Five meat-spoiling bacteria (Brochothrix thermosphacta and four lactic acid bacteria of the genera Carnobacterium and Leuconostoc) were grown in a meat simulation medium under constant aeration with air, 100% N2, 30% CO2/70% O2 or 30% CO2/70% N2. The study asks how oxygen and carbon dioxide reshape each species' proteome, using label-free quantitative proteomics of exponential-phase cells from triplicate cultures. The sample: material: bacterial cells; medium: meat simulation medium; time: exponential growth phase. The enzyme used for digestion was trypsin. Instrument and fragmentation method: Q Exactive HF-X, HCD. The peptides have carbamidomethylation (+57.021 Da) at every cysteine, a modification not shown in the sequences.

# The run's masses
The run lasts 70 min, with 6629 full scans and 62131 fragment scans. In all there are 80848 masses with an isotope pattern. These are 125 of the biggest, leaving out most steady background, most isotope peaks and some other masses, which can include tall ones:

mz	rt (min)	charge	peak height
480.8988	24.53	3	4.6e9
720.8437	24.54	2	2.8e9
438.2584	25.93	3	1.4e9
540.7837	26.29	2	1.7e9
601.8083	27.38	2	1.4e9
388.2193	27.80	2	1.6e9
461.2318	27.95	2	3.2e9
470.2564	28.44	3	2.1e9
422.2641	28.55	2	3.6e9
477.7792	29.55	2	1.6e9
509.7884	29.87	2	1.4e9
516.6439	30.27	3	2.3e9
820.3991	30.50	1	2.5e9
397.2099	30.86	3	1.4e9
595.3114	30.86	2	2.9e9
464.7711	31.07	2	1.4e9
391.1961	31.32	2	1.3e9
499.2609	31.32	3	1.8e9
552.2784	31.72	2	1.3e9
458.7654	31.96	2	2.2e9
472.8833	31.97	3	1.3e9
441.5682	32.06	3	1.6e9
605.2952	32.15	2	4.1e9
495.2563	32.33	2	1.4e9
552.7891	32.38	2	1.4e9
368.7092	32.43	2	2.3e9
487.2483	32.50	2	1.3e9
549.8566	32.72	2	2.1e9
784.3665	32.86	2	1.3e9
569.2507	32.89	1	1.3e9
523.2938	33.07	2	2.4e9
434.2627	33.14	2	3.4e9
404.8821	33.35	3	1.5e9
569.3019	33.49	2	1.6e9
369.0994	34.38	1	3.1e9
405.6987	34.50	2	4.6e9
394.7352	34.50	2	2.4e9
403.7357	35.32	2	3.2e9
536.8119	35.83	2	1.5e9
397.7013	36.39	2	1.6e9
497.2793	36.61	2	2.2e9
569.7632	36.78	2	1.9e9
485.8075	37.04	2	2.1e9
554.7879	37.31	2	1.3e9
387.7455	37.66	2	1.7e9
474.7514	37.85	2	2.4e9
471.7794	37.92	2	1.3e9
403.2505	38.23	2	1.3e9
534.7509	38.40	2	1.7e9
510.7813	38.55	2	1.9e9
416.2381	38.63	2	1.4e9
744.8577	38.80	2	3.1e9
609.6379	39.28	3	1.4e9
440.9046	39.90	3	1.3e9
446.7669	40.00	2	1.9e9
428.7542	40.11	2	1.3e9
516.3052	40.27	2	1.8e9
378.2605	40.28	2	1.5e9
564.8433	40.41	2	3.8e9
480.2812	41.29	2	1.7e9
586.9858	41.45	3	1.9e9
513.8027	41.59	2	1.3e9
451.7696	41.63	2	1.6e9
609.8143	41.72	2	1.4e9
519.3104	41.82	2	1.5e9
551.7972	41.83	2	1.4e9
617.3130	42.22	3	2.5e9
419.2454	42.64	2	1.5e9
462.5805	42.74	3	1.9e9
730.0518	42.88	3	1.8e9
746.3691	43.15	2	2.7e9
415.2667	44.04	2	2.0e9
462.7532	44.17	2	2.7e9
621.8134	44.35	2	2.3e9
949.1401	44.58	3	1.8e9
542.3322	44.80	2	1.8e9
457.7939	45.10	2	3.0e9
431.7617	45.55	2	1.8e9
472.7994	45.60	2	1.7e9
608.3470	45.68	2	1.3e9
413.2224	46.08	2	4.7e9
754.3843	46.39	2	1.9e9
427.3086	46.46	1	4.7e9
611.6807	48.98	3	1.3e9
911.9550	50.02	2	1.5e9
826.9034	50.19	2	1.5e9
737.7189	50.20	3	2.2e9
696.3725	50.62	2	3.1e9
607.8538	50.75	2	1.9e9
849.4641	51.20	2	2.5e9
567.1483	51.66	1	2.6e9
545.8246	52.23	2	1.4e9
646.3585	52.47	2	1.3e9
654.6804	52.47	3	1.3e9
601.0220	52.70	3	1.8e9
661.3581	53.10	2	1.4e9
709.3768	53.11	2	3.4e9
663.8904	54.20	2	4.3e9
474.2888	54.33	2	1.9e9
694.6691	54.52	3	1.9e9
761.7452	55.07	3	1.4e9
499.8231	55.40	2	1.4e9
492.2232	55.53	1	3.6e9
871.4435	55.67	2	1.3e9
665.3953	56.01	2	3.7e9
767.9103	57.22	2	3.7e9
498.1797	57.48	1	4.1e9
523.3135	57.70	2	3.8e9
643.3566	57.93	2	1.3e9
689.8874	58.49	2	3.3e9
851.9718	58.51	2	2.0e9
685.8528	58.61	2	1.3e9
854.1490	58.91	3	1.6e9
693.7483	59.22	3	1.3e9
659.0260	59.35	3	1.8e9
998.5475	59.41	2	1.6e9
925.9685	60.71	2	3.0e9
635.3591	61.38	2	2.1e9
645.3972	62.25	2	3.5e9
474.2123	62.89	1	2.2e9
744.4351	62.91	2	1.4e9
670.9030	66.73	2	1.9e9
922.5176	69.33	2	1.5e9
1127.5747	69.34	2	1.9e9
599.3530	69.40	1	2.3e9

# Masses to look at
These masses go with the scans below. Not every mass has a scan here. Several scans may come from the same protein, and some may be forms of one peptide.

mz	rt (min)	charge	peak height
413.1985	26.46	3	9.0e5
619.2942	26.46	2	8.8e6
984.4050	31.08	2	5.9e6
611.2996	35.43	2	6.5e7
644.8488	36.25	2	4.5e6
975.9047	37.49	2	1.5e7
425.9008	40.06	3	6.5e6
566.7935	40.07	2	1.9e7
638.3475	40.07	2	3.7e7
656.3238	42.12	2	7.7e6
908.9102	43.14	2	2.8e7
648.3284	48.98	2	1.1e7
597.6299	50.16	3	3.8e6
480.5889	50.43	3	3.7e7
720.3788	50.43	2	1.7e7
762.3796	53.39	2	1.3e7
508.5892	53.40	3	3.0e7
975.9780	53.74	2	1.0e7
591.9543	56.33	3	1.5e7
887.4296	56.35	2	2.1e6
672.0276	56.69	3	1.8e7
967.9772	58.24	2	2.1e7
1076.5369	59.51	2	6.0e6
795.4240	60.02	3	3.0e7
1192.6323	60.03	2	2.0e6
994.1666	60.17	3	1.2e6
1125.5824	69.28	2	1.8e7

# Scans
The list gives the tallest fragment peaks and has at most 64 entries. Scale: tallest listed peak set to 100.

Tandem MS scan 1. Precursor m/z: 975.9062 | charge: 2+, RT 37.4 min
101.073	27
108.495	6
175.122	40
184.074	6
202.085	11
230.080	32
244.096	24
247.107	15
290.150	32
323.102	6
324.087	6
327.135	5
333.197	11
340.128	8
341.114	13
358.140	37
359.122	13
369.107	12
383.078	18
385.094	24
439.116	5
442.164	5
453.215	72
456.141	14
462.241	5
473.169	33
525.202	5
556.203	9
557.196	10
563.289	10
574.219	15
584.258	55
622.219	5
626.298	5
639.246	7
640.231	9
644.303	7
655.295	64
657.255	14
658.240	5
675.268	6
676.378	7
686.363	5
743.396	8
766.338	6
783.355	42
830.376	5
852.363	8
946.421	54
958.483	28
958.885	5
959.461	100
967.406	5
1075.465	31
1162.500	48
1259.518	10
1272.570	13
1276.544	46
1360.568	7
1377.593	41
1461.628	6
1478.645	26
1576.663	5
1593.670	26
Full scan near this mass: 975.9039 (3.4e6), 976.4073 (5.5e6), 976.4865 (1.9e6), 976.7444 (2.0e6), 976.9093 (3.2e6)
Peak assignments: y_1 175.122 | y_2 290.150 | y_3 453.215 | y_4 584.258 | y_5 655.295 | y_6 783.355 | y_7 946.421 | y_8 1075.465 | y_9 1162.500 | y_10 1276.544 | y_11 1377.593 | y_12 1478.645 | y_13 1593.670 | b_2 230.080 | b_3 358.140 | b_4 473.169 | b_5 574.219 | b_6 675.268 | y_10-NH3 1259.518 | y_11-NH3 1360.568 | y_14-H2O(2+) 852.363 | b_3-H2O 340.128 | b_3-NH3 341.114 | b_4-NH3 456.141 | b_5-H2O 556.203 | b_5-NH3 557.196 | b_6-H2O 657.255 | b_6-NH3 658.240 | a_2 202.085 | internal DQ 244.096 | internal DQD 359.122 | imm Q 101.073
Proposed peptide: NDQDTTNSEYQAMYDR (99%)
Source protein: Oligopeptidase F (pepF, A0AAW9K0X3)

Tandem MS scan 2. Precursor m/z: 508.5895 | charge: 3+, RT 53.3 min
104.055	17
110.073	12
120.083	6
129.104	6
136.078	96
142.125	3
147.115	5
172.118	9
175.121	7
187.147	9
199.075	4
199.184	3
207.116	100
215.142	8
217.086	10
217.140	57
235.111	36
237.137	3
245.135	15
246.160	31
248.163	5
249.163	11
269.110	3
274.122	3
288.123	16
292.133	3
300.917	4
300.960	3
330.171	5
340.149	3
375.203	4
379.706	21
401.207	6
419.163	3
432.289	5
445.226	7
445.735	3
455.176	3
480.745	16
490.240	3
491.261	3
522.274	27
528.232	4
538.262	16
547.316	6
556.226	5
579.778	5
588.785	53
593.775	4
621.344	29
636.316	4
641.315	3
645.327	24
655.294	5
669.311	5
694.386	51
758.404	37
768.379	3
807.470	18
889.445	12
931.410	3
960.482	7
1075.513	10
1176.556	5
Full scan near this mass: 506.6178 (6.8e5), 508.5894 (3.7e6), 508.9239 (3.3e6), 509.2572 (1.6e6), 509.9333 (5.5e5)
Peak assignments: y_1 175.121 | y_2 246.160 | y_3 375.203 | y_4 522.274 | y_5 621.344 | y_6 758.404 | y_6(2+) 379.706 | y_7 889.445 | y_7(2+) 445.226 | y_8 960.482 | y_8(2+) 480.745 | y_9 1075.513 | y_9(2+) 538.262 | y_10 1176.556 | y_10(2+) 588.785 | y_11(2+) 645.327 | b_2 235.111 | y_10-H2O(2+) 579.778 | y_11-H2O(2+) 636.316 | a_2 207.116 | internal IT-CO 187.147 | internal TD-H2O 199.075 | internal IT 215.142 | internal TD 217.086 | internal HV 237.137 | internal MH 269.110 | internal TDA 288.123 | internal ITD 330.171 | internal AMH 340.149 | internal ITDA 401.207 | internal TDAM 419.163 | internal DAMH 455.176 | imm M 104.055 | imm H 110.073 | imm F 120.083 | imm Y 136.078
Proposed peptide: AYITDAMHVFEAR (99%)
Source protein: Oligopeptidase F (pepF, A0AAW9K0X3)

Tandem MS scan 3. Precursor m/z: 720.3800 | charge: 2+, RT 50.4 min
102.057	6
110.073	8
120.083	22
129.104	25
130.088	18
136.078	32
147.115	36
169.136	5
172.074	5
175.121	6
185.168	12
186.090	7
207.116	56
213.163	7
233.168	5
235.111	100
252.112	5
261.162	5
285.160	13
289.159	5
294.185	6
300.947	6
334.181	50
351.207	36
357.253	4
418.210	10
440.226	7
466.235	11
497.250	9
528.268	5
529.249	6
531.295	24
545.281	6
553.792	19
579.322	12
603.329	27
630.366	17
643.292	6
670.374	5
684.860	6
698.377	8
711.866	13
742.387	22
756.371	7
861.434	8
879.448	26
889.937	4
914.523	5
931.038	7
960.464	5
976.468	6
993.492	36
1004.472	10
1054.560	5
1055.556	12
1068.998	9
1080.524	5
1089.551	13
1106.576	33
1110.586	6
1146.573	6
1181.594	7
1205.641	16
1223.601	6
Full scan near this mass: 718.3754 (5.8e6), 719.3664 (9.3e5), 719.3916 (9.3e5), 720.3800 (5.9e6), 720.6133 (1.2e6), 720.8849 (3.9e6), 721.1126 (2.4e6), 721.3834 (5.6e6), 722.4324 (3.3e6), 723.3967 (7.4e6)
Peak assignments: y_1 147.115 | y_2 294.185 | y_3 351.207 | y_4 466.235 | y_5 579.322 | y_6 742.387 | y_7 879.448 | y_7(2+) 440.226 | y_8 993.492 | y_8(2+) 497.250 | y_9 1106.576 | y_9(2+) 553.792 | y_10 1205.641 | y_10(2+) 603.329 | y_11(2+) 684.860 | b_2 235.111 | b_3 334.181 | b_6 698.377 | b_7 861.434 | b_9 1089.551 | b_9(2+) 545.281 | b_10 1146.573 | y_1-H2O 129.104 | y_1-NH3 130.088 | y_8-NH3 976.468 | a_2 207.116 | a_6 670.374 | precursor-NH3(2+) 711.866 | internal VL-CO 185.168 | internal VL 213.163 | internal NH 252.112 | internal HYLD 529.249 | imm H 110.073 | imm F 120.083 | imm Y 136.078
Proposed peptide: AYVLNHYLDGFK (99%)
Source protein: Oligopeptidase F (pepF, A0AAW9K0X3)

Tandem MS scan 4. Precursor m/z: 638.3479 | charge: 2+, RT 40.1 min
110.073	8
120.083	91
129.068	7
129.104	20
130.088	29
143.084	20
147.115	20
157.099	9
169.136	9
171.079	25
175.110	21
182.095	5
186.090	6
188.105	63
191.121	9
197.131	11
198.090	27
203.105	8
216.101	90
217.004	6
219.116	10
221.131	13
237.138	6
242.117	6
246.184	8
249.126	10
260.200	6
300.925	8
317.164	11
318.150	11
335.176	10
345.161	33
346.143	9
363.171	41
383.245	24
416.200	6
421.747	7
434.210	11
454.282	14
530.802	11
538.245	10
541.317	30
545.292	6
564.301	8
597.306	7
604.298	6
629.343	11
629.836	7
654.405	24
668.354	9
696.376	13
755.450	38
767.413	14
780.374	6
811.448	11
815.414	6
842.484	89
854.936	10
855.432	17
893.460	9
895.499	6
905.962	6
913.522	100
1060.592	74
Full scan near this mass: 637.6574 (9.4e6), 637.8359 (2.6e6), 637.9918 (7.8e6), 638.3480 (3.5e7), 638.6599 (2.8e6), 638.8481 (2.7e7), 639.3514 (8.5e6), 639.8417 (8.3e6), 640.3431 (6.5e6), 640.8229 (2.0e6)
Peak assignments: y_1 147.115 | y_2 246.184 | y_3 383.245 | y_4 454.282 | y_5 541.317 | y_6 654.405 | y_7 755.450 | y_8 842.484 | y_8(2+) 421.747 | y_9 913.522 | y_10 1060.592 | y_10(2+) 530.802 | b_2 216.101 | b_3 363.171 | b_4 434.210 | y_1-H2O 129.104 | y_1-NH3 130.088 | b_2-H2O 198.090 | b_3-H2O 345.161 | b_3-NH3 346.143 | b_4-H2O 416.200 | a_2 188.105 | a_3 335.176 | precursor-H2O(2+) 629.343 | precursor-NH3(2+) 629.836 | internal FA-CO 191.121 | internal FA 219.116 | internal TF-CO 221.131 | internal HV 237.138 | internal TF 249.126 | imm H 110.073 | imm F 120.083
Proposed peptide: NTFASTLSAHVK (99%)
Source protein: Oligopeptidase F (pepF, A0AAW9K0X3)

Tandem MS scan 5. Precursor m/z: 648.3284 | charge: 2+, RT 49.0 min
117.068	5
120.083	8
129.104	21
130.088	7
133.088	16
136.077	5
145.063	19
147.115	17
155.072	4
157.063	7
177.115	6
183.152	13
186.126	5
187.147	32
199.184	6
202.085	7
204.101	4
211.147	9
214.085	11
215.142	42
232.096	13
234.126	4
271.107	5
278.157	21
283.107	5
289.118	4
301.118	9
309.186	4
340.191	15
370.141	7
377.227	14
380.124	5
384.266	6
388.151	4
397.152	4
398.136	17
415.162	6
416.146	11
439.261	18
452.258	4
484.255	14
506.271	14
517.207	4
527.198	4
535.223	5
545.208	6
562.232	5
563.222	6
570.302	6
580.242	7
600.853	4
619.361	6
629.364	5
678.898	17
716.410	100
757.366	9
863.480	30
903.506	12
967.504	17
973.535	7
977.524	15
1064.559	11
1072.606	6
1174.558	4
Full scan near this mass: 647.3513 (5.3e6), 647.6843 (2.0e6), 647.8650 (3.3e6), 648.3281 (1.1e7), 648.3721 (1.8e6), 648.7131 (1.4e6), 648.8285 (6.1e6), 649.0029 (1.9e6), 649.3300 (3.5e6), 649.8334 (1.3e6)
Peak assignments: y_1 147.115 | y_2 278.157 | y_3 377.227 | y_4 506.271 | y_5 619.361 | y_6 716.410 | y_7 863.480 | y_8 977.524 | y_9 1064.559 | b_2 145.063 | b_3 232.096 | b_6 580.242 | y_1-H2O 129.104 | y_1-NH3 130.088 | b_3-H2O 214.085 | b_4-H2O 301.118 | b_5-H2O 415.162 | b_5-NH3 416.146 | b_6-H2O 562.232 | b_6-NH3 563.222 | a_2 117.068 | a_3 204.101 | internal PI-CO 183.152 | internal SN 202.085 | internal PI 211.147 | internal SSN-H2O 271.107 | internal SSN 289.118 | internal PIE 340.191 | internal PIEV 439.261 | internal PIEVM 570.302 | imm F 120.083
Proposed peptide: SGSSNFPIEVMK (99%)
Source protein: Oligopeptidase F (pepF, A0AAW9K0X3)

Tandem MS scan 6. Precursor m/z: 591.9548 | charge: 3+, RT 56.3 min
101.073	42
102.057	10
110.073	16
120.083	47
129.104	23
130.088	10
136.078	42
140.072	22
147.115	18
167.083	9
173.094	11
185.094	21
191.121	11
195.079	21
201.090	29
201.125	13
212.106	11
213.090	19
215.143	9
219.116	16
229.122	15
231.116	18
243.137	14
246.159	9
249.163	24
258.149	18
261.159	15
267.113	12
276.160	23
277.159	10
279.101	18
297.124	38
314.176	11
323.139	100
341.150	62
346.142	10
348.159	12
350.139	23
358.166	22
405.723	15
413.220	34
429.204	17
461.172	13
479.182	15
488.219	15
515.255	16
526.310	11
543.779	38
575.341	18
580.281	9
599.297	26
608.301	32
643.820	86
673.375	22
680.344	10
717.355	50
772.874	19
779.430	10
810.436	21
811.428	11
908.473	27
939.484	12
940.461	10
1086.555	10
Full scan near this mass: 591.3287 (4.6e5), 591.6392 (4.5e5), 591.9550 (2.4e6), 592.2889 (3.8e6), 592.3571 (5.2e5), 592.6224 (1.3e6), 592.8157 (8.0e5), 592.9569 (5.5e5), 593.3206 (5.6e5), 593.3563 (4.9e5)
Peak assignments: y_1 147.115 | y_2 276.160 | y_3 413.220 | y_4 526.310 | y_5 673.375 | y_6 810.436 | y_6(2+) 405.723 | y_7 939.484 | y_8 1086.555 | y_8(2+) 543.779 | y_9(2+) 608.301 | y_10(2+) 643.820 | y_11(2+) 717.355 | b_2 213.090 | b_3 341.150 | b_4 488.219 | y_1-H2O 129.104 | y_1-NH3 130.088 | y_2-H2O 258.149 | y_9-H2O(2+) 599.297 | y_12-NH3(2+) 772.874 | b_2-H2O 195.079 | b_3-H2O 323.139 | a_2 185.094 | internal AE-CO 173.094 | internal FA-CO 191.121 | internal AE 201.090 | internal FA 219.116 | internal EH 267.113 | internal FAE 348.159 | imm Q 101.073 | imm E 102.057 | imm H 110.073 | imm F 120.083
Proposed peptide: (pyro)-QTQFAEFEHFIHEK (99%)
Source protein: Oligopeptidase F (pepF, A0AAW9K0X3)

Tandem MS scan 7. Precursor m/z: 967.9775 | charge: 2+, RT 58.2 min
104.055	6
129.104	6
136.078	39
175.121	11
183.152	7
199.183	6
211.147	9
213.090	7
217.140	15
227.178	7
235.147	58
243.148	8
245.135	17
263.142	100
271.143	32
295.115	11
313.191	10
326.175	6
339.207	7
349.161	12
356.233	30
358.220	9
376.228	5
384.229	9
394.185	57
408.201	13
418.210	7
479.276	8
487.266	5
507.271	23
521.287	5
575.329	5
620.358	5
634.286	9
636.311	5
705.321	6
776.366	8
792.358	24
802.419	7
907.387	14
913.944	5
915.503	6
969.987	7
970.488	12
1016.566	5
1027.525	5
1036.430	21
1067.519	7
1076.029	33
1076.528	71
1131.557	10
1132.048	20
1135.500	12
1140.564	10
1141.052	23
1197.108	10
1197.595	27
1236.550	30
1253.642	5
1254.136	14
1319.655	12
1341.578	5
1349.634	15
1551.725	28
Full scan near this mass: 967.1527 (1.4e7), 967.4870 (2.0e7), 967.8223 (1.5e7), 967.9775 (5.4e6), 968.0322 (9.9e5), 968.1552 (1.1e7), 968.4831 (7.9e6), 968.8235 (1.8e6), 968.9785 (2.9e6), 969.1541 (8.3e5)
Peak assignments: y_11 1341.578 | y_13 1551.725 | y_13(2+) 776.366 | b_4 271.143 | b_5 384.229 | y_1-H2O 129.104 | a_4 243.148 | a_5 356.233 | imm M 104.055 | imm Y 136.078
Proposed peptide: AAAGIPLTTEFMSDYYGK (60%)
Source protein: Oligopeptidase F (pepF, A0AAW9K0X3), if the peptide is right
Apparently also in the isolation window: VYMLIEPDLSFNKITVEDSASENER (3+, m/z 967.15): y_1 175.121 | b_2 263.142 | b_3 394.185 | y_3 418.210 | b_4 507.271 | b_5 620.358 | y_5 634.286 | y_6 705.321 | y_7 792.358 | y_8 907.387 | y_9 1036.430 | y_10 1135.500 | y_11 1236.550 | y_12 1349.634

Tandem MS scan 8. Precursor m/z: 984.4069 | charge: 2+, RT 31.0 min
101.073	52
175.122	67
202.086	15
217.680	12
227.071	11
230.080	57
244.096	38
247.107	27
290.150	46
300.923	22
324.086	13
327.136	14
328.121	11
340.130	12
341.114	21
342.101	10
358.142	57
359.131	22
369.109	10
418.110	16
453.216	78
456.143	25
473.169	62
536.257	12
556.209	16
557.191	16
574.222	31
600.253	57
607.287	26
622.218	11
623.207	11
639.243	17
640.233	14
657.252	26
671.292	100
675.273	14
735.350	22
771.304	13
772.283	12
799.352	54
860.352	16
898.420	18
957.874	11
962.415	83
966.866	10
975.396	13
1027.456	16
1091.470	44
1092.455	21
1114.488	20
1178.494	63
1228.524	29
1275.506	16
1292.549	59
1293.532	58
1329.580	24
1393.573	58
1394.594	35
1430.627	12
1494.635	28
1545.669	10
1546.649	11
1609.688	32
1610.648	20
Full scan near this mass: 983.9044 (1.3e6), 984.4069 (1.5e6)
Peak assignments: y_1 175.122 | y_2 290.150 | y_3 453.216 | y_4 600.253 | y_5 671.292 | y_6 799.352 | y_7 962.415 | y_8 1091.470 | y_9 1178.494 | y_10 1292.549 | y_12 1494.635 | b_2 230.080 | b_3 358.142 | b_4 473.169 | b_5 574.222 | b_6 675.273 | y_4-CH4SO 536.257 | y_6-CH4SO 735.350 | y_7-CH4SO 898.420 | y_8-CH4SO 1027.456 | y_10-NH3 1275.506 | y_13-CH4SO 1545.669 | b_3-H2O 340.130 | b_3-NH3 341.114 | b_4-NH3 456.143 | b_5-H2O 556.209 | b_5-NH3 557.191 | b_6-H2O 657.252 | b_7-H2O 771.304 | b_7-NH3 772.283 | a_2 202.086 | precursor-NH3(2+) 975.396 | internal DQ 244.096 | imm Q 101.073
Proposed peptide: NDQDTTNSEYQAM(ox)YDR via the M+1 peak (99%)
Source protein: Oligopeptidase F (pepF, A0AAW9K0X3)

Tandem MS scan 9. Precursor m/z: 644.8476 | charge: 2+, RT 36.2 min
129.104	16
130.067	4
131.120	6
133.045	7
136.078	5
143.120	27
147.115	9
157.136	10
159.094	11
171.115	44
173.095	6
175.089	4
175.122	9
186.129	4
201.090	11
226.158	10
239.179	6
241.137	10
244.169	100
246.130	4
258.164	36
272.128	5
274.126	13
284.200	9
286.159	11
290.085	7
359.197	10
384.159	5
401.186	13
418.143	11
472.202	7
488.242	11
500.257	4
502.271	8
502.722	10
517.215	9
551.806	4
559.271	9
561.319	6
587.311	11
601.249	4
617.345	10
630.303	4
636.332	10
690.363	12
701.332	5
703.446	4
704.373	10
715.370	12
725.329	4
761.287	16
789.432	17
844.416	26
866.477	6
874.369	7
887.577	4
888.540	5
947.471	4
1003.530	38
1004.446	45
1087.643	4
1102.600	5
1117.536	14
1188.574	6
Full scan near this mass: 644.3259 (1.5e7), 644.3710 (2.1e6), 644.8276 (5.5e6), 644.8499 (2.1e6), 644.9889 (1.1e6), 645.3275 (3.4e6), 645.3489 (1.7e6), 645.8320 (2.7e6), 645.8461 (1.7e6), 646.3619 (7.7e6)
Peak assignments: y_1 175.122 | y_5 561.319 | y_6 690.363 | y_7 789.432 | y_9 1003.530 | y_9(2+) 502.271 | y_10 1102.600 | y_10(2+) 551.806 | b_2 286.159 | b_3 401.186 | b_4 500.257 | a_2 258.164 | precursor-NH3(2+) 636.332 | imm W 159.094
Proposed peptide: WVDVVENSGKR (99%)
Source protein: Oligopeptidase F (pepF, A0AAW9K0X3)
Apparently also in the isolation window: VAICEQVEDPK (2+, m/z 644.32): y_1 147.115 | b_2 171.115 | y_2 244.169 | b_3 284.200 | y_3 359.197 | y_4 488.242 | y_5 587.311 | y_6 715.370 | y_7 844.416 | y_8 1004.446 | y_9 1117.536 | y_10 1188.574

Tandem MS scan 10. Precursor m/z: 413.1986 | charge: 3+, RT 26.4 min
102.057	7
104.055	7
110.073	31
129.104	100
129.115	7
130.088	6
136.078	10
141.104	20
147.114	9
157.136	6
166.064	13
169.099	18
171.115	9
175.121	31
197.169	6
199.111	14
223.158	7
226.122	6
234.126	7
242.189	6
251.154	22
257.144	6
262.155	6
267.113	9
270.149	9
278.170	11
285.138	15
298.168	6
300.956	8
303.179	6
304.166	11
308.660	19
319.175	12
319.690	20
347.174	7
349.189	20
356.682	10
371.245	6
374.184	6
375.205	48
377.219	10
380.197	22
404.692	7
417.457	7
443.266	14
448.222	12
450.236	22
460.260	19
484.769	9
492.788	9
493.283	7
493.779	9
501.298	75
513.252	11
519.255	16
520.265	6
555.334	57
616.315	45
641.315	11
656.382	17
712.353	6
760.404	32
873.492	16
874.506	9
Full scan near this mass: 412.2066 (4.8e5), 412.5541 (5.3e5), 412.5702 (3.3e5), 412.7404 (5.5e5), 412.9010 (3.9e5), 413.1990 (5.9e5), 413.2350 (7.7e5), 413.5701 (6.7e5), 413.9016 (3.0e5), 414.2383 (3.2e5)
Peak assignments: y_1 175.121 | y_2 262.155 | y_3 349.189 | y_4 450.236 | b_2 285.138 | b_4 513.252 | b_5 641.315 | a_2 257.144 | imm M 104.055 | imm H 110.073 | imm R 129.115
Proposed peptide: HFIDQM(ox)TSSR (99%)
Source protein: Oligopeptidase F (pepF, A0AAW9K0X3)
Apparently also in the isolation window: LHELKPAEGSR (3+, m/z 412.90): b_2 251.154 | y_3 319.175 | b_3 380.197 | y_4 448.222 | b_4 493.283 | y_5 519.255 | y_6 616.315

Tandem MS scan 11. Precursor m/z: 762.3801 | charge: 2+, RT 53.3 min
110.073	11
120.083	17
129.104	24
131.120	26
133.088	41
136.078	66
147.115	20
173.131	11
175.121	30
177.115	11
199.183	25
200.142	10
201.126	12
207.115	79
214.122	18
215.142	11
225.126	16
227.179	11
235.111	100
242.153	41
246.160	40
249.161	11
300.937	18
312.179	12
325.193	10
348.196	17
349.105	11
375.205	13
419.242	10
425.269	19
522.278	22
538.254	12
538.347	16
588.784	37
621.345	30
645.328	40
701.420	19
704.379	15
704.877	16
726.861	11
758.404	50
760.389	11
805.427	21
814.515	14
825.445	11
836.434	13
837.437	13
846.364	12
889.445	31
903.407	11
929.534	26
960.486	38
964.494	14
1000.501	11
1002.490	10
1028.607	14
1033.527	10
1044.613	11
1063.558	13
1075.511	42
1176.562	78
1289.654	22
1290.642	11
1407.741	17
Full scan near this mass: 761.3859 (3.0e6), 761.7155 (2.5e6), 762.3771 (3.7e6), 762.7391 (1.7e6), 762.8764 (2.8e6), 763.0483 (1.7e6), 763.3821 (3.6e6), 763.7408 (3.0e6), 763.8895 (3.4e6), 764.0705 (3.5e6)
The same neutral mass as scan 2, in a different charge state and at about the same time. Shared peaks include that scan's y_6, y_7, y_8, y_9, y_9(2+), y_10, y_10(2+) and y_11(2+).
Peak assignments: y_1 175.121 | y_2 246.160 | y_3 375.205 | y_4 522.278 | y_5 621.345 | y_6 758.404 | y_7 889.445 | y_8 960.486 | y_9 1075.511 | y_9(2+) 538.254 | y_10 1176.562 | y_10(2+) 588.784 | y_11 1289.654 | y_11(2+) 645.328 | y_12(2+) 726.861 | b_2 235.111 | b_3 348.196 | b_8 903.407 | b_9 1002.490 | a_2 207.115 | internal IT 215.142 | imm H 110.073 | imm F 120.083 | imm Y 136.078
Proposed peptide: AYITDAMHVFEAR (99%)
Source protein: Oligopeptidase F (pepF, A0AAW9K0X3)

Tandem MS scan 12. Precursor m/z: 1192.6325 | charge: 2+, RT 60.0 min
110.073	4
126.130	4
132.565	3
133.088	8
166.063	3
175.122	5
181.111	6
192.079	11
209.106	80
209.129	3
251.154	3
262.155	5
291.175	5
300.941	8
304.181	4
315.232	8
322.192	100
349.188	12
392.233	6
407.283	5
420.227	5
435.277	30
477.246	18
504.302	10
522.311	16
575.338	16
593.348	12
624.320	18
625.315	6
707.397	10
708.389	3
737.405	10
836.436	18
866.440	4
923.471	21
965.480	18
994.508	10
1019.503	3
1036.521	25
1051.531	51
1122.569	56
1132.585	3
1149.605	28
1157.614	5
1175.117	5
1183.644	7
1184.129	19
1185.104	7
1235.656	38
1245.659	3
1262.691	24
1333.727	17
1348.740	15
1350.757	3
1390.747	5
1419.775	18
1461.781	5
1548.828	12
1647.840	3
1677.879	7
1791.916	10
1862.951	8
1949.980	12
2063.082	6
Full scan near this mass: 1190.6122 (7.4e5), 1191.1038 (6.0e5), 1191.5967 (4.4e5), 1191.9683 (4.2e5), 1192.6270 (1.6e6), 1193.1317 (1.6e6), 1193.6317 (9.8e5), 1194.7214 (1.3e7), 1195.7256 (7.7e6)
Peak assignments: y_1 175.122 | y_2 262.155 | y_3 349.188 | y_4 420.227 | y_5 477.246 | y_6 624.320 | y_7 737.405 | y_8 866.440 | y_9 923.471 | y_10 994.508 | y_11 1051.531 | y_12 1122.569 | y_13 1235.656 | y_14 1348.740 | y_15 1419.775 | y_16 1548.828 | y_17 1677.879 | y_18 1791.916 | y_19 1862.951 | y_20 1949.980 | y_21 2063.082 | b_2 209.106 | b_3 322.192 | b_4 435.277 | b_5 522.311 | b_6 593.348 | b_7 707.397 | b_8 836.436 | b_9 965.480 | b_10 1036.521 | b_11 1149.605 | b_12 1262.691 | b_13 1333.727 | b_14 1390.747 | b_15 1461.781 | b_3-H2O 304.181 | b_5-H2O 504.302 | b_6-H2O 575.338 | b_11-NH3 1132.585 | b_12-NH3 1245.659 | a_2 181.111 | a_4 407.283 | internal HI 251.154 | imm H 110.073
Proposed peptide: AHILSANEEALLAGAGEIFGASSR (99%)
Source protein: Oligopeptidase F (pepF, A0AAW9K0X3)

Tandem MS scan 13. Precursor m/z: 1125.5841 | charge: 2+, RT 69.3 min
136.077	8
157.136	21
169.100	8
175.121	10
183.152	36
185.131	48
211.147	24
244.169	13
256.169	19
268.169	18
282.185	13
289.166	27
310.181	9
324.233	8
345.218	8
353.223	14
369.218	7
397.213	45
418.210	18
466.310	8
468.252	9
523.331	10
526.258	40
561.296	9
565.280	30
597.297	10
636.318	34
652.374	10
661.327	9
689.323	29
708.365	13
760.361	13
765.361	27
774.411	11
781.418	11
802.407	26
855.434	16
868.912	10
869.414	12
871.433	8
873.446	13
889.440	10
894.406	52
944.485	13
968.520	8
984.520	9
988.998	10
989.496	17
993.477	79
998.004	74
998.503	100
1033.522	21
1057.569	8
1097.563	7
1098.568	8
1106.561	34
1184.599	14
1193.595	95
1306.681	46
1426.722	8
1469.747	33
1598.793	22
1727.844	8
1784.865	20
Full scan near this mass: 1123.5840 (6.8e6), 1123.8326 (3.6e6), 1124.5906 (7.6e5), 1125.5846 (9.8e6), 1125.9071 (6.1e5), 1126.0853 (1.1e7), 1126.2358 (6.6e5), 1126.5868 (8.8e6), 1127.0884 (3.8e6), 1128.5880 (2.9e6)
Peak assignments: y_1 175.121 | y_2 289.166 | y_3 418.210 | y_4 565.280 | y_5 636.318 | y_6 765.361 | y_7 894.406 | y_8 993.477 | y_9 1106.561 | y_10 1193.595 | y_10(2+) 597.297 | y_11 1306.681 | y_12 1469.747 | y_13 1598.793 | y_14 1727.844 | y_15 1784.865 | y_17(2+) 998.004 | y_18(2+) 1033.522 | b_2 185.131 | b_3 256.169 | b_4 353.223 | b_5 466.310 | b_6 523.331 | b_7 652.374 | b_8 781.418 | b_9 944.485 | b_10 1057.569 | y_17-H2O(2+) 988.998 | y_17-NH3(2+) 989.496 | a_2 157.136 | internal AP 169.100 | internal PL-CO 183.152 | internal PL 211.147 | internal PLG 268.169 | internal LAP 282.185 | internal PLGE 397.213 | internal PLGEE 526.258 | internal PLGEEY 689.323 | imm Y 136.077 | y_17(2+) iso1 998.503
Proposed peptide: ALAPLGEEYLSIVEEAFENR (99%)
Source protein: Oligopeptidase F (pepF, A0AAW9K0X3)

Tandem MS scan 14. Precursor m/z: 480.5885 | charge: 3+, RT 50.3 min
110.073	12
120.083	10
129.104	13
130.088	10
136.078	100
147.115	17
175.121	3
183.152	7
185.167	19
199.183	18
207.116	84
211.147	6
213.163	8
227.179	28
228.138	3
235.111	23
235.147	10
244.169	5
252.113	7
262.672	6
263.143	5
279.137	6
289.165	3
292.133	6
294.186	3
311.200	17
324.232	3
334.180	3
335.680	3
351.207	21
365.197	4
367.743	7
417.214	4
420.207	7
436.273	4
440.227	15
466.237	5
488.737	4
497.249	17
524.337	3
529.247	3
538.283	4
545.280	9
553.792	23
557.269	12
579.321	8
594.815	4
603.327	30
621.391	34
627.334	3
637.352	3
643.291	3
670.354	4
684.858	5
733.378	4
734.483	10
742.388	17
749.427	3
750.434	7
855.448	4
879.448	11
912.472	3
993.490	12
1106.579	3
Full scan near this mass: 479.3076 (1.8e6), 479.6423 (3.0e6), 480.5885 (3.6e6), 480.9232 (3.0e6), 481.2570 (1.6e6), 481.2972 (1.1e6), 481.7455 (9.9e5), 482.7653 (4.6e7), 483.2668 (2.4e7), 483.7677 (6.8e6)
The same neutral mass as scan 3, in a different charge state and at about the same time. Recurring here: scan 3's y_7, y_7(2+), y_8, y_8(2+), y_9, y_9(2+), y_10(2+) and y_11(2+).
Peak assignments: y_1 147.115 | y_2 294.186 | y_3 351.207 | y_4 466.237 | y_5 579.321 | y_6 742.388 | y_7 879.448 | y_7(2+) 440.227 | y_8 993.490 | y_8(2+) 497.249 | y_9 1106.579 | y_9(2+) 553.792 | y_10(2+) 603.327 | y_11(2+) 684.858 | b_2 235.111 | b_3 334.180 | b_9(2+) 545.280 | y_1-H2O 129.104 | y_1-NH3 130.088 | y_8-NH3(2+) 488.737 | y_10-NH3(2+) 594.815 | a_2 207.116 | internal VL-CO 185.167 | internal VL 213.163 | internal LN 228.138 | internal YV-CO 235.147 | internal NH 252.113 | internal YV 263.143 | internal LNH 365.197 | internal HYLD 529.247 | imm H 110.073 | imm F 120.083 | imm Y 136.078
Proposed peptide: AYVLNHYLDGFK (99%)
Source protein: Oligopeptidase F (pepF, A0AAW9K0X3)

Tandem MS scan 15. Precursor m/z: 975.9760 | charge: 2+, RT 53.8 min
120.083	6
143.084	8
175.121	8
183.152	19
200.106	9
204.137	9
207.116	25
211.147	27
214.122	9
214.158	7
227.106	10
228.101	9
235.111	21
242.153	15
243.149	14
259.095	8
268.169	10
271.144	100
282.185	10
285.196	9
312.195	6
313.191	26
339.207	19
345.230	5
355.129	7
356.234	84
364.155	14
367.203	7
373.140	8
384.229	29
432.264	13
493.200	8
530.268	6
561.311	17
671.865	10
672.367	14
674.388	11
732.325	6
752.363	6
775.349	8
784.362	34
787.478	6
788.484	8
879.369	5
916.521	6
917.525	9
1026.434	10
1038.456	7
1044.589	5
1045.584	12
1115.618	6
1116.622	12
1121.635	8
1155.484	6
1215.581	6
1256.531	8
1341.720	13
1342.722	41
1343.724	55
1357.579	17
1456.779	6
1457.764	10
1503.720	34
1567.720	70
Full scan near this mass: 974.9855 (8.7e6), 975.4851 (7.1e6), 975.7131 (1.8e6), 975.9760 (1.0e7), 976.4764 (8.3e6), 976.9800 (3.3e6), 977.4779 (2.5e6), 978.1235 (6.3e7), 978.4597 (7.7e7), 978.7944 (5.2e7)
Peak assignments: y_2 204.137 | y_3 367.203 | y_4 530.268 | y_6 732.325 | y_7 879.369 | y_8 1026.434 | y_9 1155.484 | y_10 1256.531 | y_11 1357.579 | y_13 1567.720 | y_13(2+) 784.362 | b_2 143.084 | b_3 214.122 | b_4 271.144 | b_5 384.229 | y_13-CH4SO 1503.720 | y_13-CH4SO(2+) 752.363 | a_4 243.149 | a_5 356.234 | internal AAG 200.106 | internal AGI 242.153 | internal GIP 268.169 | internal PLT 312.195 | internal AAGI 313.191 | internal AGIP 339.207 | imm F 120.083
Proposed peptide: AAAGIPLTTEFM(ox)SDYYGK (99%)
Source protein: Oligopeptidase F (pepF, A0AAW9K0X3)
Apparently also in the isolation window: SFEENPEAQELLESGIR (2+, m/z 974.48): y_1 175.121 | b_2 235.111 | y_3 345.230 | b_3 364.155 | y_4 432.264 | b_4 493.200 | y_6 674.388 | y_7 787.478 | y_8 916.521 | y_9 1044.589 | y_10 1115.618 | y_12 1341.720

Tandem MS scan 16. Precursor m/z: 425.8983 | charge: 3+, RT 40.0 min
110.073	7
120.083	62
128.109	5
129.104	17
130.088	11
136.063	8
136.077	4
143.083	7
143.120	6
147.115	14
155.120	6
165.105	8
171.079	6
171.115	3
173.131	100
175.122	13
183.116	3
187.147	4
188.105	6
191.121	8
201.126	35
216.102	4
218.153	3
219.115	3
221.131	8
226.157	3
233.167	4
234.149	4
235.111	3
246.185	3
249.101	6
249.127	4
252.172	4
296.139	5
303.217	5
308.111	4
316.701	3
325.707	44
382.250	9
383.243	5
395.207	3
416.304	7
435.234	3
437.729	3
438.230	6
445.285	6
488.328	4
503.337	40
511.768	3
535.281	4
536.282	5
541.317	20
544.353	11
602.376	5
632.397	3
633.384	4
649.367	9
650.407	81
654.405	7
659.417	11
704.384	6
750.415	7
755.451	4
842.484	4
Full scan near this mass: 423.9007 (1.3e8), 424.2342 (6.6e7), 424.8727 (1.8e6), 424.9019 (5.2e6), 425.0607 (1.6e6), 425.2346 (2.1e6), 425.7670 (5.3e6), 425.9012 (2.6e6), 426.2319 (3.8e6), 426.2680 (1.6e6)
Same neutral mass as scan 4, in a different charge state and at about the same time. Recurring here: scan 4's b_2, y_1, y_2, y_3, y_5, y_6, y_7 and y_8.
Peak assignments: y_1 147.115 | y_2 246.185 | y_3 383.243 | y_5 541.317 | y_6 654.405 | y_7 755.451 | y_8 842.484 | b_2 216.102 | y_1-H2O 129.104 | y_1-NH3 130.088 | a_2 188.105 | internal SAH 296.139 | internal SAHV 395.207 | imm H 110.073 | imm F 120.083
Proposed peptide: NTFASTLSAHVK (90%)
Source protein: Oligopeptidase F (pepF, A0AAW9K0X3)

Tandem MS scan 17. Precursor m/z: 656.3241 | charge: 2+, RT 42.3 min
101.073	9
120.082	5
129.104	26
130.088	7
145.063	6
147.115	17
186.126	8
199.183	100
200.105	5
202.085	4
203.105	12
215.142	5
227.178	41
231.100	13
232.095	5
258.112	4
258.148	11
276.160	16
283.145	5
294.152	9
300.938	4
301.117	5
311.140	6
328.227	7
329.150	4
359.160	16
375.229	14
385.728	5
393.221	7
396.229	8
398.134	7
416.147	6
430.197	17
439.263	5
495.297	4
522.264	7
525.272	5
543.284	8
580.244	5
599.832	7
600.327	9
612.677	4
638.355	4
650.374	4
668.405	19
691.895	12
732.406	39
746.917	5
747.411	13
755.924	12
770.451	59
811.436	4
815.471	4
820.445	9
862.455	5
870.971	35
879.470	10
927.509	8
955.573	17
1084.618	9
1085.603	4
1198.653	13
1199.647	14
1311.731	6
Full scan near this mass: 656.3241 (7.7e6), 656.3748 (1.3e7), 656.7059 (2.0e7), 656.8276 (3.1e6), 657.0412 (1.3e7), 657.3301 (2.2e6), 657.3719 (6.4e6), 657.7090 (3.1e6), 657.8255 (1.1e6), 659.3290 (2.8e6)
Relative to scan 5, this peptide measures about 15.99 Da heavier. The peaks in common include scan 5's b_2, b_3, b_6 and y_1. Moved by the same mass: scan 5's y_2 to 294.152, y_3 to 393.221, y_4 to 522.264, y_6 to 732.406, y_7 to 879.470.
Peak assignments: y_1 147.115 | y_2 294.152 | y_3 393.221 | y_4 522.264 | y_6 732.406 | y_7 879.470 | b_2 145.063 | b_3 232.095 | b_6 580.244 | y_1-H2O 129.104 | y_1-NH3 130.088 | y_6-CH4SO 668.405 | y_7-NH3 862.455 | b_4-H2O 301.117 | b_5-NH3 416.147 | imm F 120.082
Proposed peptide: SGSSNFPIEVM(ox)K (99%)
Source protein: Oligopeptidase F (pepF, A0AAW9K0X3)
Apparently also in the isolation window: ILTEQALNEGKPANIVEK (3+, m/z 656.37): b_2 227.178 | y_2 276.160 | b_3 328.227 | y_3 375.229 | y_7 770.451 | y_9 955.573 | y_10 1084.618 | y_11 1198.653

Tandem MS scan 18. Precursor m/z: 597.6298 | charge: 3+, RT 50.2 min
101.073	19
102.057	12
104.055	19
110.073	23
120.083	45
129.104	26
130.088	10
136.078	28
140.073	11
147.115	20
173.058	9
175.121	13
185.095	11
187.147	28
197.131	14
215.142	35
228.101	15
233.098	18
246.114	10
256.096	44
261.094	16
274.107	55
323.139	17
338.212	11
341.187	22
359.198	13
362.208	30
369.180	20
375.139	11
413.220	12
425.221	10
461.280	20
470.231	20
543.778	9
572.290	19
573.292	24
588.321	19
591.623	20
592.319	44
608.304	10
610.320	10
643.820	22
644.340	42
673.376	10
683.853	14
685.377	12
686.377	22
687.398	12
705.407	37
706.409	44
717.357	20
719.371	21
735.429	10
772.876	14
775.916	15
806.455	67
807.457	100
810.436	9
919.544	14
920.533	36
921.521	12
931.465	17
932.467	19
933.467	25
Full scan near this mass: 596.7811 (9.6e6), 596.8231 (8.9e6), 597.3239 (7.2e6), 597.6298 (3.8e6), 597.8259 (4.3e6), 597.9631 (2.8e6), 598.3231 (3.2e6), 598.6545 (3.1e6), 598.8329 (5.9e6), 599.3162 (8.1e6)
Relative to scan 6, this peptide measures about 17.03 Da heavier. Shared peaks include that scan's y_1, y_3, y_5, y_6, y_8(2+), y_9(2+), y_10(2+) and y_11(2+).
Peak assignments: y_1 147.115 | y_3 413.220 | y_5 673.376 | y_6 810.436 | y_8(2+) 543.778 | y_9(2+) 608.304 | y_10(2+) 643.820 | y_11(2+) 717.357 | y_1-H2O 129.104 | y_1-NH3 130.088 | y_12-NH3(2+) 772.876 | a_1 101.073 | precursor-H2O(3+) 591.623 | imm E 102.057 | imm H 110.073 | imm F 120.083
Proposed peptide: QTQFAEFEHFIHEK (99%)
Source protein: Oligopeptidase F (pepF, A0AAW9K0X3)

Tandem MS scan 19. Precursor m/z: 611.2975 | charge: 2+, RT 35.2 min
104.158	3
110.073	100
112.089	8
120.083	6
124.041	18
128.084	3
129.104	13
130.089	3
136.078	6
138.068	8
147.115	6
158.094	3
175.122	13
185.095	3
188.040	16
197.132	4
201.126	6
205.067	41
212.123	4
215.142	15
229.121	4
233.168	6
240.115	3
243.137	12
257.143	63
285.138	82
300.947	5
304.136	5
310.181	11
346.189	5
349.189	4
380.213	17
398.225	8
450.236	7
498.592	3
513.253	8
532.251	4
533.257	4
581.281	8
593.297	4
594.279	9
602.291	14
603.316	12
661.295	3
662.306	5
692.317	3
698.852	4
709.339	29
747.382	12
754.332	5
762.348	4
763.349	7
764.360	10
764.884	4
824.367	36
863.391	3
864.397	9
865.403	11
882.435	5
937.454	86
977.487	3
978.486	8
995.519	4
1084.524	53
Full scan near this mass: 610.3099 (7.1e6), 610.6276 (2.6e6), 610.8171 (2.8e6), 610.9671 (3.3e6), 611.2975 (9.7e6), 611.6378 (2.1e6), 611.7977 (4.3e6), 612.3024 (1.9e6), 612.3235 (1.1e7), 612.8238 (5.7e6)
Against scan 10, the neutral mass is about 15.99 Da lighter. The peaks in common include that scan's b_2, b_4, y_1, y_3 and y_4.
Peak assignments: y_1 175.122 | y_3 349.189 | y_4 450.236 | y_5 581.281 | y_6 709.339 | y_7 824.367 | y_8 937.454 | y_9 1084.524 | b_2 285.138 | b_3 398.225 | b_4 513.253 | y_1-NH3 158.094 | y_6-NH3 692.317 | b_3-H2O 380.213 | a_2 257.143 | precursor-H2O(2+) 602.291 | internal ID-CO 201.126 | internal ID 229.121 | imm H 110.073 | imm R-NH3 112.089 | imm F 120.083
Proposed peptide: HFIDQMTSSR (99%)
Source protein: Oligopeptidase F (pepF, A0AAW9K0X3)
Apparently also in the isolation window: ELLTTEADGNR (2+, m/z 609.81): b_2 243.137 | y_3 346.189 | y_5 532.251 | y_6 661.295 | y_7 762.348

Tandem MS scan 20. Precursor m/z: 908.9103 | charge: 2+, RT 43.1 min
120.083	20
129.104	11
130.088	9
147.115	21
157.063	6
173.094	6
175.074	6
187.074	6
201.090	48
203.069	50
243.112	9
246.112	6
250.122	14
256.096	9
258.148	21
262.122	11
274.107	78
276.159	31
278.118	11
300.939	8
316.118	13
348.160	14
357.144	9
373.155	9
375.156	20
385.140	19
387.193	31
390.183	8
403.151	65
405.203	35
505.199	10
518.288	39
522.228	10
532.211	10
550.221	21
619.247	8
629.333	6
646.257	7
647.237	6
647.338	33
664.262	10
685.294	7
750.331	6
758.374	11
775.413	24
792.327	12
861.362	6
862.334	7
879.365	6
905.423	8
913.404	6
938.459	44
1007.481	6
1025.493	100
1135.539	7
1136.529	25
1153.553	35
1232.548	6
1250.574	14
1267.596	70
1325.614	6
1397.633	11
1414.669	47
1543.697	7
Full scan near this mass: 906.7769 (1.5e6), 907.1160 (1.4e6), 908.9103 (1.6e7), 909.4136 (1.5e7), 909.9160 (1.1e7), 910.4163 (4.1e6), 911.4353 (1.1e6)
Peak assignments: y_1 147.115 | y_2 276.159 | y_3 405.203 | y_4 518.288 | y_5 647.338 | y_7 938.459 | y_8 1025.493 | y_9 1153.553 | y_10 1267.596 | y_11 1414.669 | b_2 203.069 | b_3 274.107 | b_4 403.151 | b_5 550.221 | b_6 664.262 | b_7 792.327 | b_8 879.365 | y_1-H2O 129.104 | y_1-NH3 130.088 | y_2-H2O 258.148 | y_3-H2O 387.193 | y_6-NH3 758.374 | y_8-H2O 1007.481 | y_9-H2O 1135.539 | y_9-NH3 1136.529 | y_10-NH3 1250.574 | y_11-NH3 1397.633 | b_3-H2O 256.096 | b_4-H2O 385.140 | b_5-H2O 532.211 | b_6-H2O 646.257 | b_6-NH3 647.237 | b_8-NH3 862.334 | a_2 175.074 | a_3 246.112 | a_4 375.156 | a_5 522.228 | internal AE-CO 173.094 | internal DA 187.074 | internal AE 201.090 | internal NQ 243.112 | internal FN 262.122 | internal DAE 316.118 | internal AEF 348.160 | internal FNQ 390.183 | imm F 120.083
Proposed peptide: SDAEFNQSYQELEEK (99%)
Source protein: Oligopeptidase F (pepF, A0AAW9K0X3)

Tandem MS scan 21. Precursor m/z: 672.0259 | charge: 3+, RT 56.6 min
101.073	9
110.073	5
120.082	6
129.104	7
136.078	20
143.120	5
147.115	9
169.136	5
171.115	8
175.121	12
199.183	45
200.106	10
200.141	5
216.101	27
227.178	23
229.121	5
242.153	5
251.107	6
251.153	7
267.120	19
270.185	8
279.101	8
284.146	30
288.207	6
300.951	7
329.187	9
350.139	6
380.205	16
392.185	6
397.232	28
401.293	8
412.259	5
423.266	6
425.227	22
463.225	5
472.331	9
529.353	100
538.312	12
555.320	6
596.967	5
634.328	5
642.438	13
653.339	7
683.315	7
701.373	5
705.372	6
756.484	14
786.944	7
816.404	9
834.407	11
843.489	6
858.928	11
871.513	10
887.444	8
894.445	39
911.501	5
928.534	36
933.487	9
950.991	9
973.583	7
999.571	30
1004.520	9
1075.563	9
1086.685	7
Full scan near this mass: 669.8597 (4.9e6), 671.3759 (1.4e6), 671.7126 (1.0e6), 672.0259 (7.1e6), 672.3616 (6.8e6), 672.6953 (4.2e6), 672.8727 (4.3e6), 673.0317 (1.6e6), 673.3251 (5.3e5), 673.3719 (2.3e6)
Peak assignments: y_1 147.115 | y_3 423.266 | y_11(2+) 701.373 | y_14(2+) 858.928 | y_15(2+) 894.445 | y_16(2+) 950.991 | b_2 227.178 | y_1-H2O 129.104 | a_2 199.183 | internal LAG 242.153 | internal YLD 392.185 | imm H 110.073 | imm Y 136.078
Proposed peptide: ILAGEEHALEHYLDYLK (90%)
Source protein: Oligopeptidase F (pepF, A0AAW9K0X3)
Apparently also in the isolation window: GLVAAVEAADAMVK (2+, m/z 672.87): b_2 171.115 | b_3 270.185 | b_5 412.259 | y_6 634.328 | y_7 705.372 | y_9 933.487 | y_10 1004.520 | y_11 1075.563

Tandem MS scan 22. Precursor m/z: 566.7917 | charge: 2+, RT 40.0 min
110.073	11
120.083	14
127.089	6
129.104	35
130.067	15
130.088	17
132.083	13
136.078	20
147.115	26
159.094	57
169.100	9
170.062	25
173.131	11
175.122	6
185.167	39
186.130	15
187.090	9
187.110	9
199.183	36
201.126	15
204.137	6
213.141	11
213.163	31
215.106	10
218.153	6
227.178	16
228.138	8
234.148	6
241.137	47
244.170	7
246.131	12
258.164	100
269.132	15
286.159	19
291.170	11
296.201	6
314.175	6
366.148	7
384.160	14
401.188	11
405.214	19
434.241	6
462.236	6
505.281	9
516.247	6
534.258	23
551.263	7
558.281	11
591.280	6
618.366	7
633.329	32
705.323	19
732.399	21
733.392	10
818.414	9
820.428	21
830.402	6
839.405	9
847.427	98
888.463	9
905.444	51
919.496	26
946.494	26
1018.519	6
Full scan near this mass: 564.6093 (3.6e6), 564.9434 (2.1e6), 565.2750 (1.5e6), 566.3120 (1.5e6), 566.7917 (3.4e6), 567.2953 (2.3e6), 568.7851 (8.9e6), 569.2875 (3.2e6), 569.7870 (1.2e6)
Against scan 9, this peptide measures about 156.11 Da lighter. Recurring here: scan 9's b_2 and b_3. Shifted by that mass: that scan's y_5 to 405.214 (y_4 here), y_6 to 534.258 (y_5 here), y_7 to 633.329 (y_6 here), y_9 to 847.427 (y_8 here), y_10 to 946.494 (y_9 here).
Peak assignments: y_1 147.115 | y_2 204.137 | y_3 291.170 | y_4 405.214 | y_5 534.258 | y_6 633.329 | y_7 732.399 | y_8 847.427 | y_9 946.494 | b_2 286.159 | b_3 401.188 | y_1-H2O 129.104 | y_1-NH3 130.088 | y_2-NH3 187.110 | y_5-H2O 516.247 | y_8-NH3 830.402 | a_2 258.164 | precursor-NH3(2+) 558.281 | internal VD 215.106 | internal VDV 314.175 | imm W 159.094
Proposed peptide: WVDVVENSGK (99%)
Source protein: Oligopeptidase F (pepF, A0AAW9K0X3)
Apparently also in the isolation window: VIVSDIAGTTR (2+, m/z 566.33): y_1 175.122 | b_2 213.163 | y_4 434.241 | y_5 505.281 | y_6 618.366 | y_7 733.392 | y_8 820.428 | y_9 919.496

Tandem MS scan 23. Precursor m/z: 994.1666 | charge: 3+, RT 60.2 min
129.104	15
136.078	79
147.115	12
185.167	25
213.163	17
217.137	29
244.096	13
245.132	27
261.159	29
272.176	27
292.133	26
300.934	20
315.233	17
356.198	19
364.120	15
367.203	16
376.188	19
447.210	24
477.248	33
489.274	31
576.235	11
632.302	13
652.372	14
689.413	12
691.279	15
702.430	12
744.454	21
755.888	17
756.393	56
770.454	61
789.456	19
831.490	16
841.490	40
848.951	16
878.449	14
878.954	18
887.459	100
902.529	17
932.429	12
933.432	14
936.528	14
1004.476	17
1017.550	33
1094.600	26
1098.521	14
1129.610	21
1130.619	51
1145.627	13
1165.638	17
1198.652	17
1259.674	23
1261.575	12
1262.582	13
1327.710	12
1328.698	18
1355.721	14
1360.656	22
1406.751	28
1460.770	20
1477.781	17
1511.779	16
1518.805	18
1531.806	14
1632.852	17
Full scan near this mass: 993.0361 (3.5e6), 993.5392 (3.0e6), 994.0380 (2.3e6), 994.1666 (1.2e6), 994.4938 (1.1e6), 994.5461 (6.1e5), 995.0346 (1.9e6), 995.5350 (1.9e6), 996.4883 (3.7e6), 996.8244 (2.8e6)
Peak assignments: y_1 147.115 | y_8 702.430 | y_9 789.456 | y_10 936.528 | y_12 1094.600 | y_13 1165.638 | y_14 1328.698 | b_8 1098.521 | b_9 1261.575 | b_10 1360.656 | y_1-H2O 129.104 | imm Y 136.078 | b_9 iso1 1262.582
Proposed peptide: IPHFYYNYYVYQYATGFSAASALAAK via the M+1 peak (90%)
Source protein: Oligopeptidase F (pepF, A0AAW9K0X3)

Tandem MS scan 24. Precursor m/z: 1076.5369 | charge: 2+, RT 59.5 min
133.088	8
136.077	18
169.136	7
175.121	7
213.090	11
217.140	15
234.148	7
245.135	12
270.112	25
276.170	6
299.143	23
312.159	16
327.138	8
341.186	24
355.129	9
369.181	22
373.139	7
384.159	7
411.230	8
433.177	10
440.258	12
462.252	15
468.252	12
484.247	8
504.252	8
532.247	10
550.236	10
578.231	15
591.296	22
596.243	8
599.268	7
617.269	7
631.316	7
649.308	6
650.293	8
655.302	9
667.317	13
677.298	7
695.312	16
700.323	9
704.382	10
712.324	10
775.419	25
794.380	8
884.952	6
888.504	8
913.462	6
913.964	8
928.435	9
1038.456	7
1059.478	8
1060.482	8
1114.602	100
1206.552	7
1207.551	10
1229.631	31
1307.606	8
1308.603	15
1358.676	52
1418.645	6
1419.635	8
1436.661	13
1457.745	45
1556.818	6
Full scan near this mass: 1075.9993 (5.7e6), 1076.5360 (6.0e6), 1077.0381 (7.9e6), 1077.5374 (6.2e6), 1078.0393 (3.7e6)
Peak assignments: y_1 175.121 | y_2 276.170 | y_3 462.252 | y_4 591.296 | y_5 704.382 | y_6 775.419 | y_7 888.504 | y_9 1114.602 | y_10 1229.631 | y_11 1358.676 | y_12 1457.745 | y_13 1556.818 | y_15(2+) 884.952 | y_16(2+) 913.462 | b_2 327.138 | b_3 384.159 | b_5 596.243 | b_6 695.312 | b_7 794.380 | b_9 1038.456 | b_5-H2O 578.231 | b_6-H2O 677.298 | a_2 299.143 | a_6 667.317 | internal PD 213.090 | internal GPD 270.112 | internal PDV 312.159 | internal GPDV 369.181 | internal PDVV 411.230 | internal YGPD 433.177 | internal PDVVED 655.302 | imm Y 136.077 | y_16(2+) iso1 913.964
Proposed peptide: YYGPDVVEDPEIAIEWTR (90%)
Source protein: Oligopeptidase F (pepF, A0AAW9K0X3)
Apparently also in the isolation window: IMEQDVQTFMDLTDSYSK (2+, m/z 1076.00): y_2 234.148 | b_2 245.135 | y_4 484.247 | b_5 617.269 | y_6 700.323 | y_8 928.435 | y_9 1059.478 | y_10 1206.552 | y_11 1307.606

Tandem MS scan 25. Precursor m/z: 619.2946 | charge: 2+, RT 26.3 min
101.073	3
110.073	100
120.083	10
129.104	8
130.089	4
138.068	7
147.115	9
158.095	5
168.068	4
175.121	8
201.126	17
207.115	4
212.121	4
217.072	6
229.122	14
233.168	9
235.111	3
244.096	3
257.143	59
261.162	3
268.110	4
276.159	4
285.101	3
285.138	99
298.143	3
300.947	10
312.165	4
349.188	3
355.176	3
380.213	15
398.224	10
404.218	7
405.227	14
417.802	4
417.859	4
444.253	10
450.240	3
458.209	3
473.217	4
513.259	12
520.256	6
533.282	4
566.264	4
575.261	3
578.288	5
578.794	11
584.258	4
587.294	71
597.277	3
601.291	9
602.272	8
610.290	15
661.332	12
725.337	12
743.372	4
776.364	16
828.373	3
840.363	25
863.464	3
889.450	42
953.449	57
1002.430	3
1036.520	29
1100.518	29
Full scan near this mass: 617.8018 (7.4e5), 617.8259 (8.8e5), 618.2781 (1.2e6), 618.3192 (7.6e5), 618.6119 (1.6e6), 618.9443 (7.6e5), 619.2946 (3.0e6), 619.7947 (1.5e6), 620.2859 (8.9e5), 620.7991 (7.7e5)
The same neutral mass as scan 10, in a different charge state and at about the same time. Recurring here: that scan's b_2, y_1, y_3 and y_4.
Peak assignments: y_1 175.121 | y_3 349.188 | y_4 450.240 | y_5 597.277 | y_6 725.337 | y_7 840.363 | y_8 953.449 | y_9 1100.518 | b_2 285.138 | b_3 398.224 | y_1-NH3 158.095 | y_6-CH4SO 661.332 | y_7-CH4SO 776.364 | y_8-CH4SO 889.450 | y_9-CH4SO 1036.520 | b_3-H2O 380.213 | a_2 257.143 | precursor-CH4SO(2+) 587.294 | precursor-H2O(2+) 610.290 | internal ID-CO 201.126 | internal ID 229.122 | internal FI-CO 233.168 | internal DQ 244.096 | internal FI 261.162 | imm Q 101.073 | imm H 110.073 | imm F 120.083
Proposed peptide: HFIDQM(ox)TSSR (99%)
Source protein: Oligopeptidase F (pepF, A0AAW9K0X3)

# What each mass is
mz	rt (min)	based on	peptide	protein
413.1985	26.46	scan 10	HFIDQM(ox)TSSR	pepF
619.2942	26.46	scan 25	HFIDQM(ox)TSSR	pepF
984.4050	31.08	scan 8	NDQDTTNSEYQAM(ox)YDR via the M+1 peak	pepF
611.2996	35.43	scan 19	HFIDQMTSSR	pepF
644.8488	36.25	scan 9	WVDVVENSGKR	pepF
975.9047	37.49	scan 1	NDQDTTNSEYQAMYDR	pepF
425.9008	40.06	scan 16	NTFASTLSAHVK	pepF
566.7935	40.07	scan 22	WVDVVENSGK	pepF
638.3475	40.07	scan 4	NTFASTLSAHVK	pepF
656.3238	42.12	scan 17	SGSSNFPIEVM(ox)K	pepF
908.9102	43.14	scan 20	SDAEFNQSYQELEEK	pepF
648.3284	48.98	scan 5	SGSSNFPIEVMK	pepF
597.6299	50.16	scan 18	QTQFAEFEHFIHEK	pepF
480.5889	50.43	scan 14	AYVLNHYLDGFK	pepF
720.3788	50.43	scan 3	AYVLNHYLDGFK	pepF
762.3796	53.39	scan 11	AYITDAMHVFEAR	pepF
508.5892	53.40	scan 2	AYITDAMHVFEAR	pepF
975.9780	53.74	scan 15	AAAGIPLTTEFM(ox)SDYYGK	pepF
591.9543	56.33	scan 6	(pyro)-QTQFAEFEHFIHEK	pepF
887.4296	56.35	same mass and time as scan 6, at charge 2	(pyro)-QTQFAEFEHFIHEK	pepF
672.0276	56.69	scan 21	ILAGEEHALEHYLDYLK	pepF
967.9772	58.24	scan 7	AAAGIPLTTEFMSDYYGK (uncertain)	pepF, if the peptide is right
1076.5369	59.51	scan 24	YYGPDVVEDPEIAIEWTR	pepF
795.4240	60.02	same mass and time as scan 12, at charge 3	AHILSANEEALLAGAGEIFGASSR	pepF
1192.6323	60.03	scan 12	AHILSANEEALLAGAGEIFGASSR	pepF
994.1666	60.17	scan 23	IPHFYYNYYVYQYATGFSAASALAAK via the M+1 peak	pepF
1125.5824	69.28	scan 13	ALAPLGEEYLSIVEEAFENR	pepF

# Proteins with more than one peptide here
- Scans 1, 2, 3, 4, 5, 6, 8, 9, 10, 11, 12, 13, 14, 15, 16, 17, 18, 19, 20, 21, 22, 23, 24 and 25: 16 peptides of Oligopeptidase F (pepF, A0AAW9K0X3). These scans cover residues 27-41, 84-99, 141-174, 232-243, 331-361, 445-456, 462-493, 498-570 and 580-592 of its 605 residues. Scan 7 may belong here too.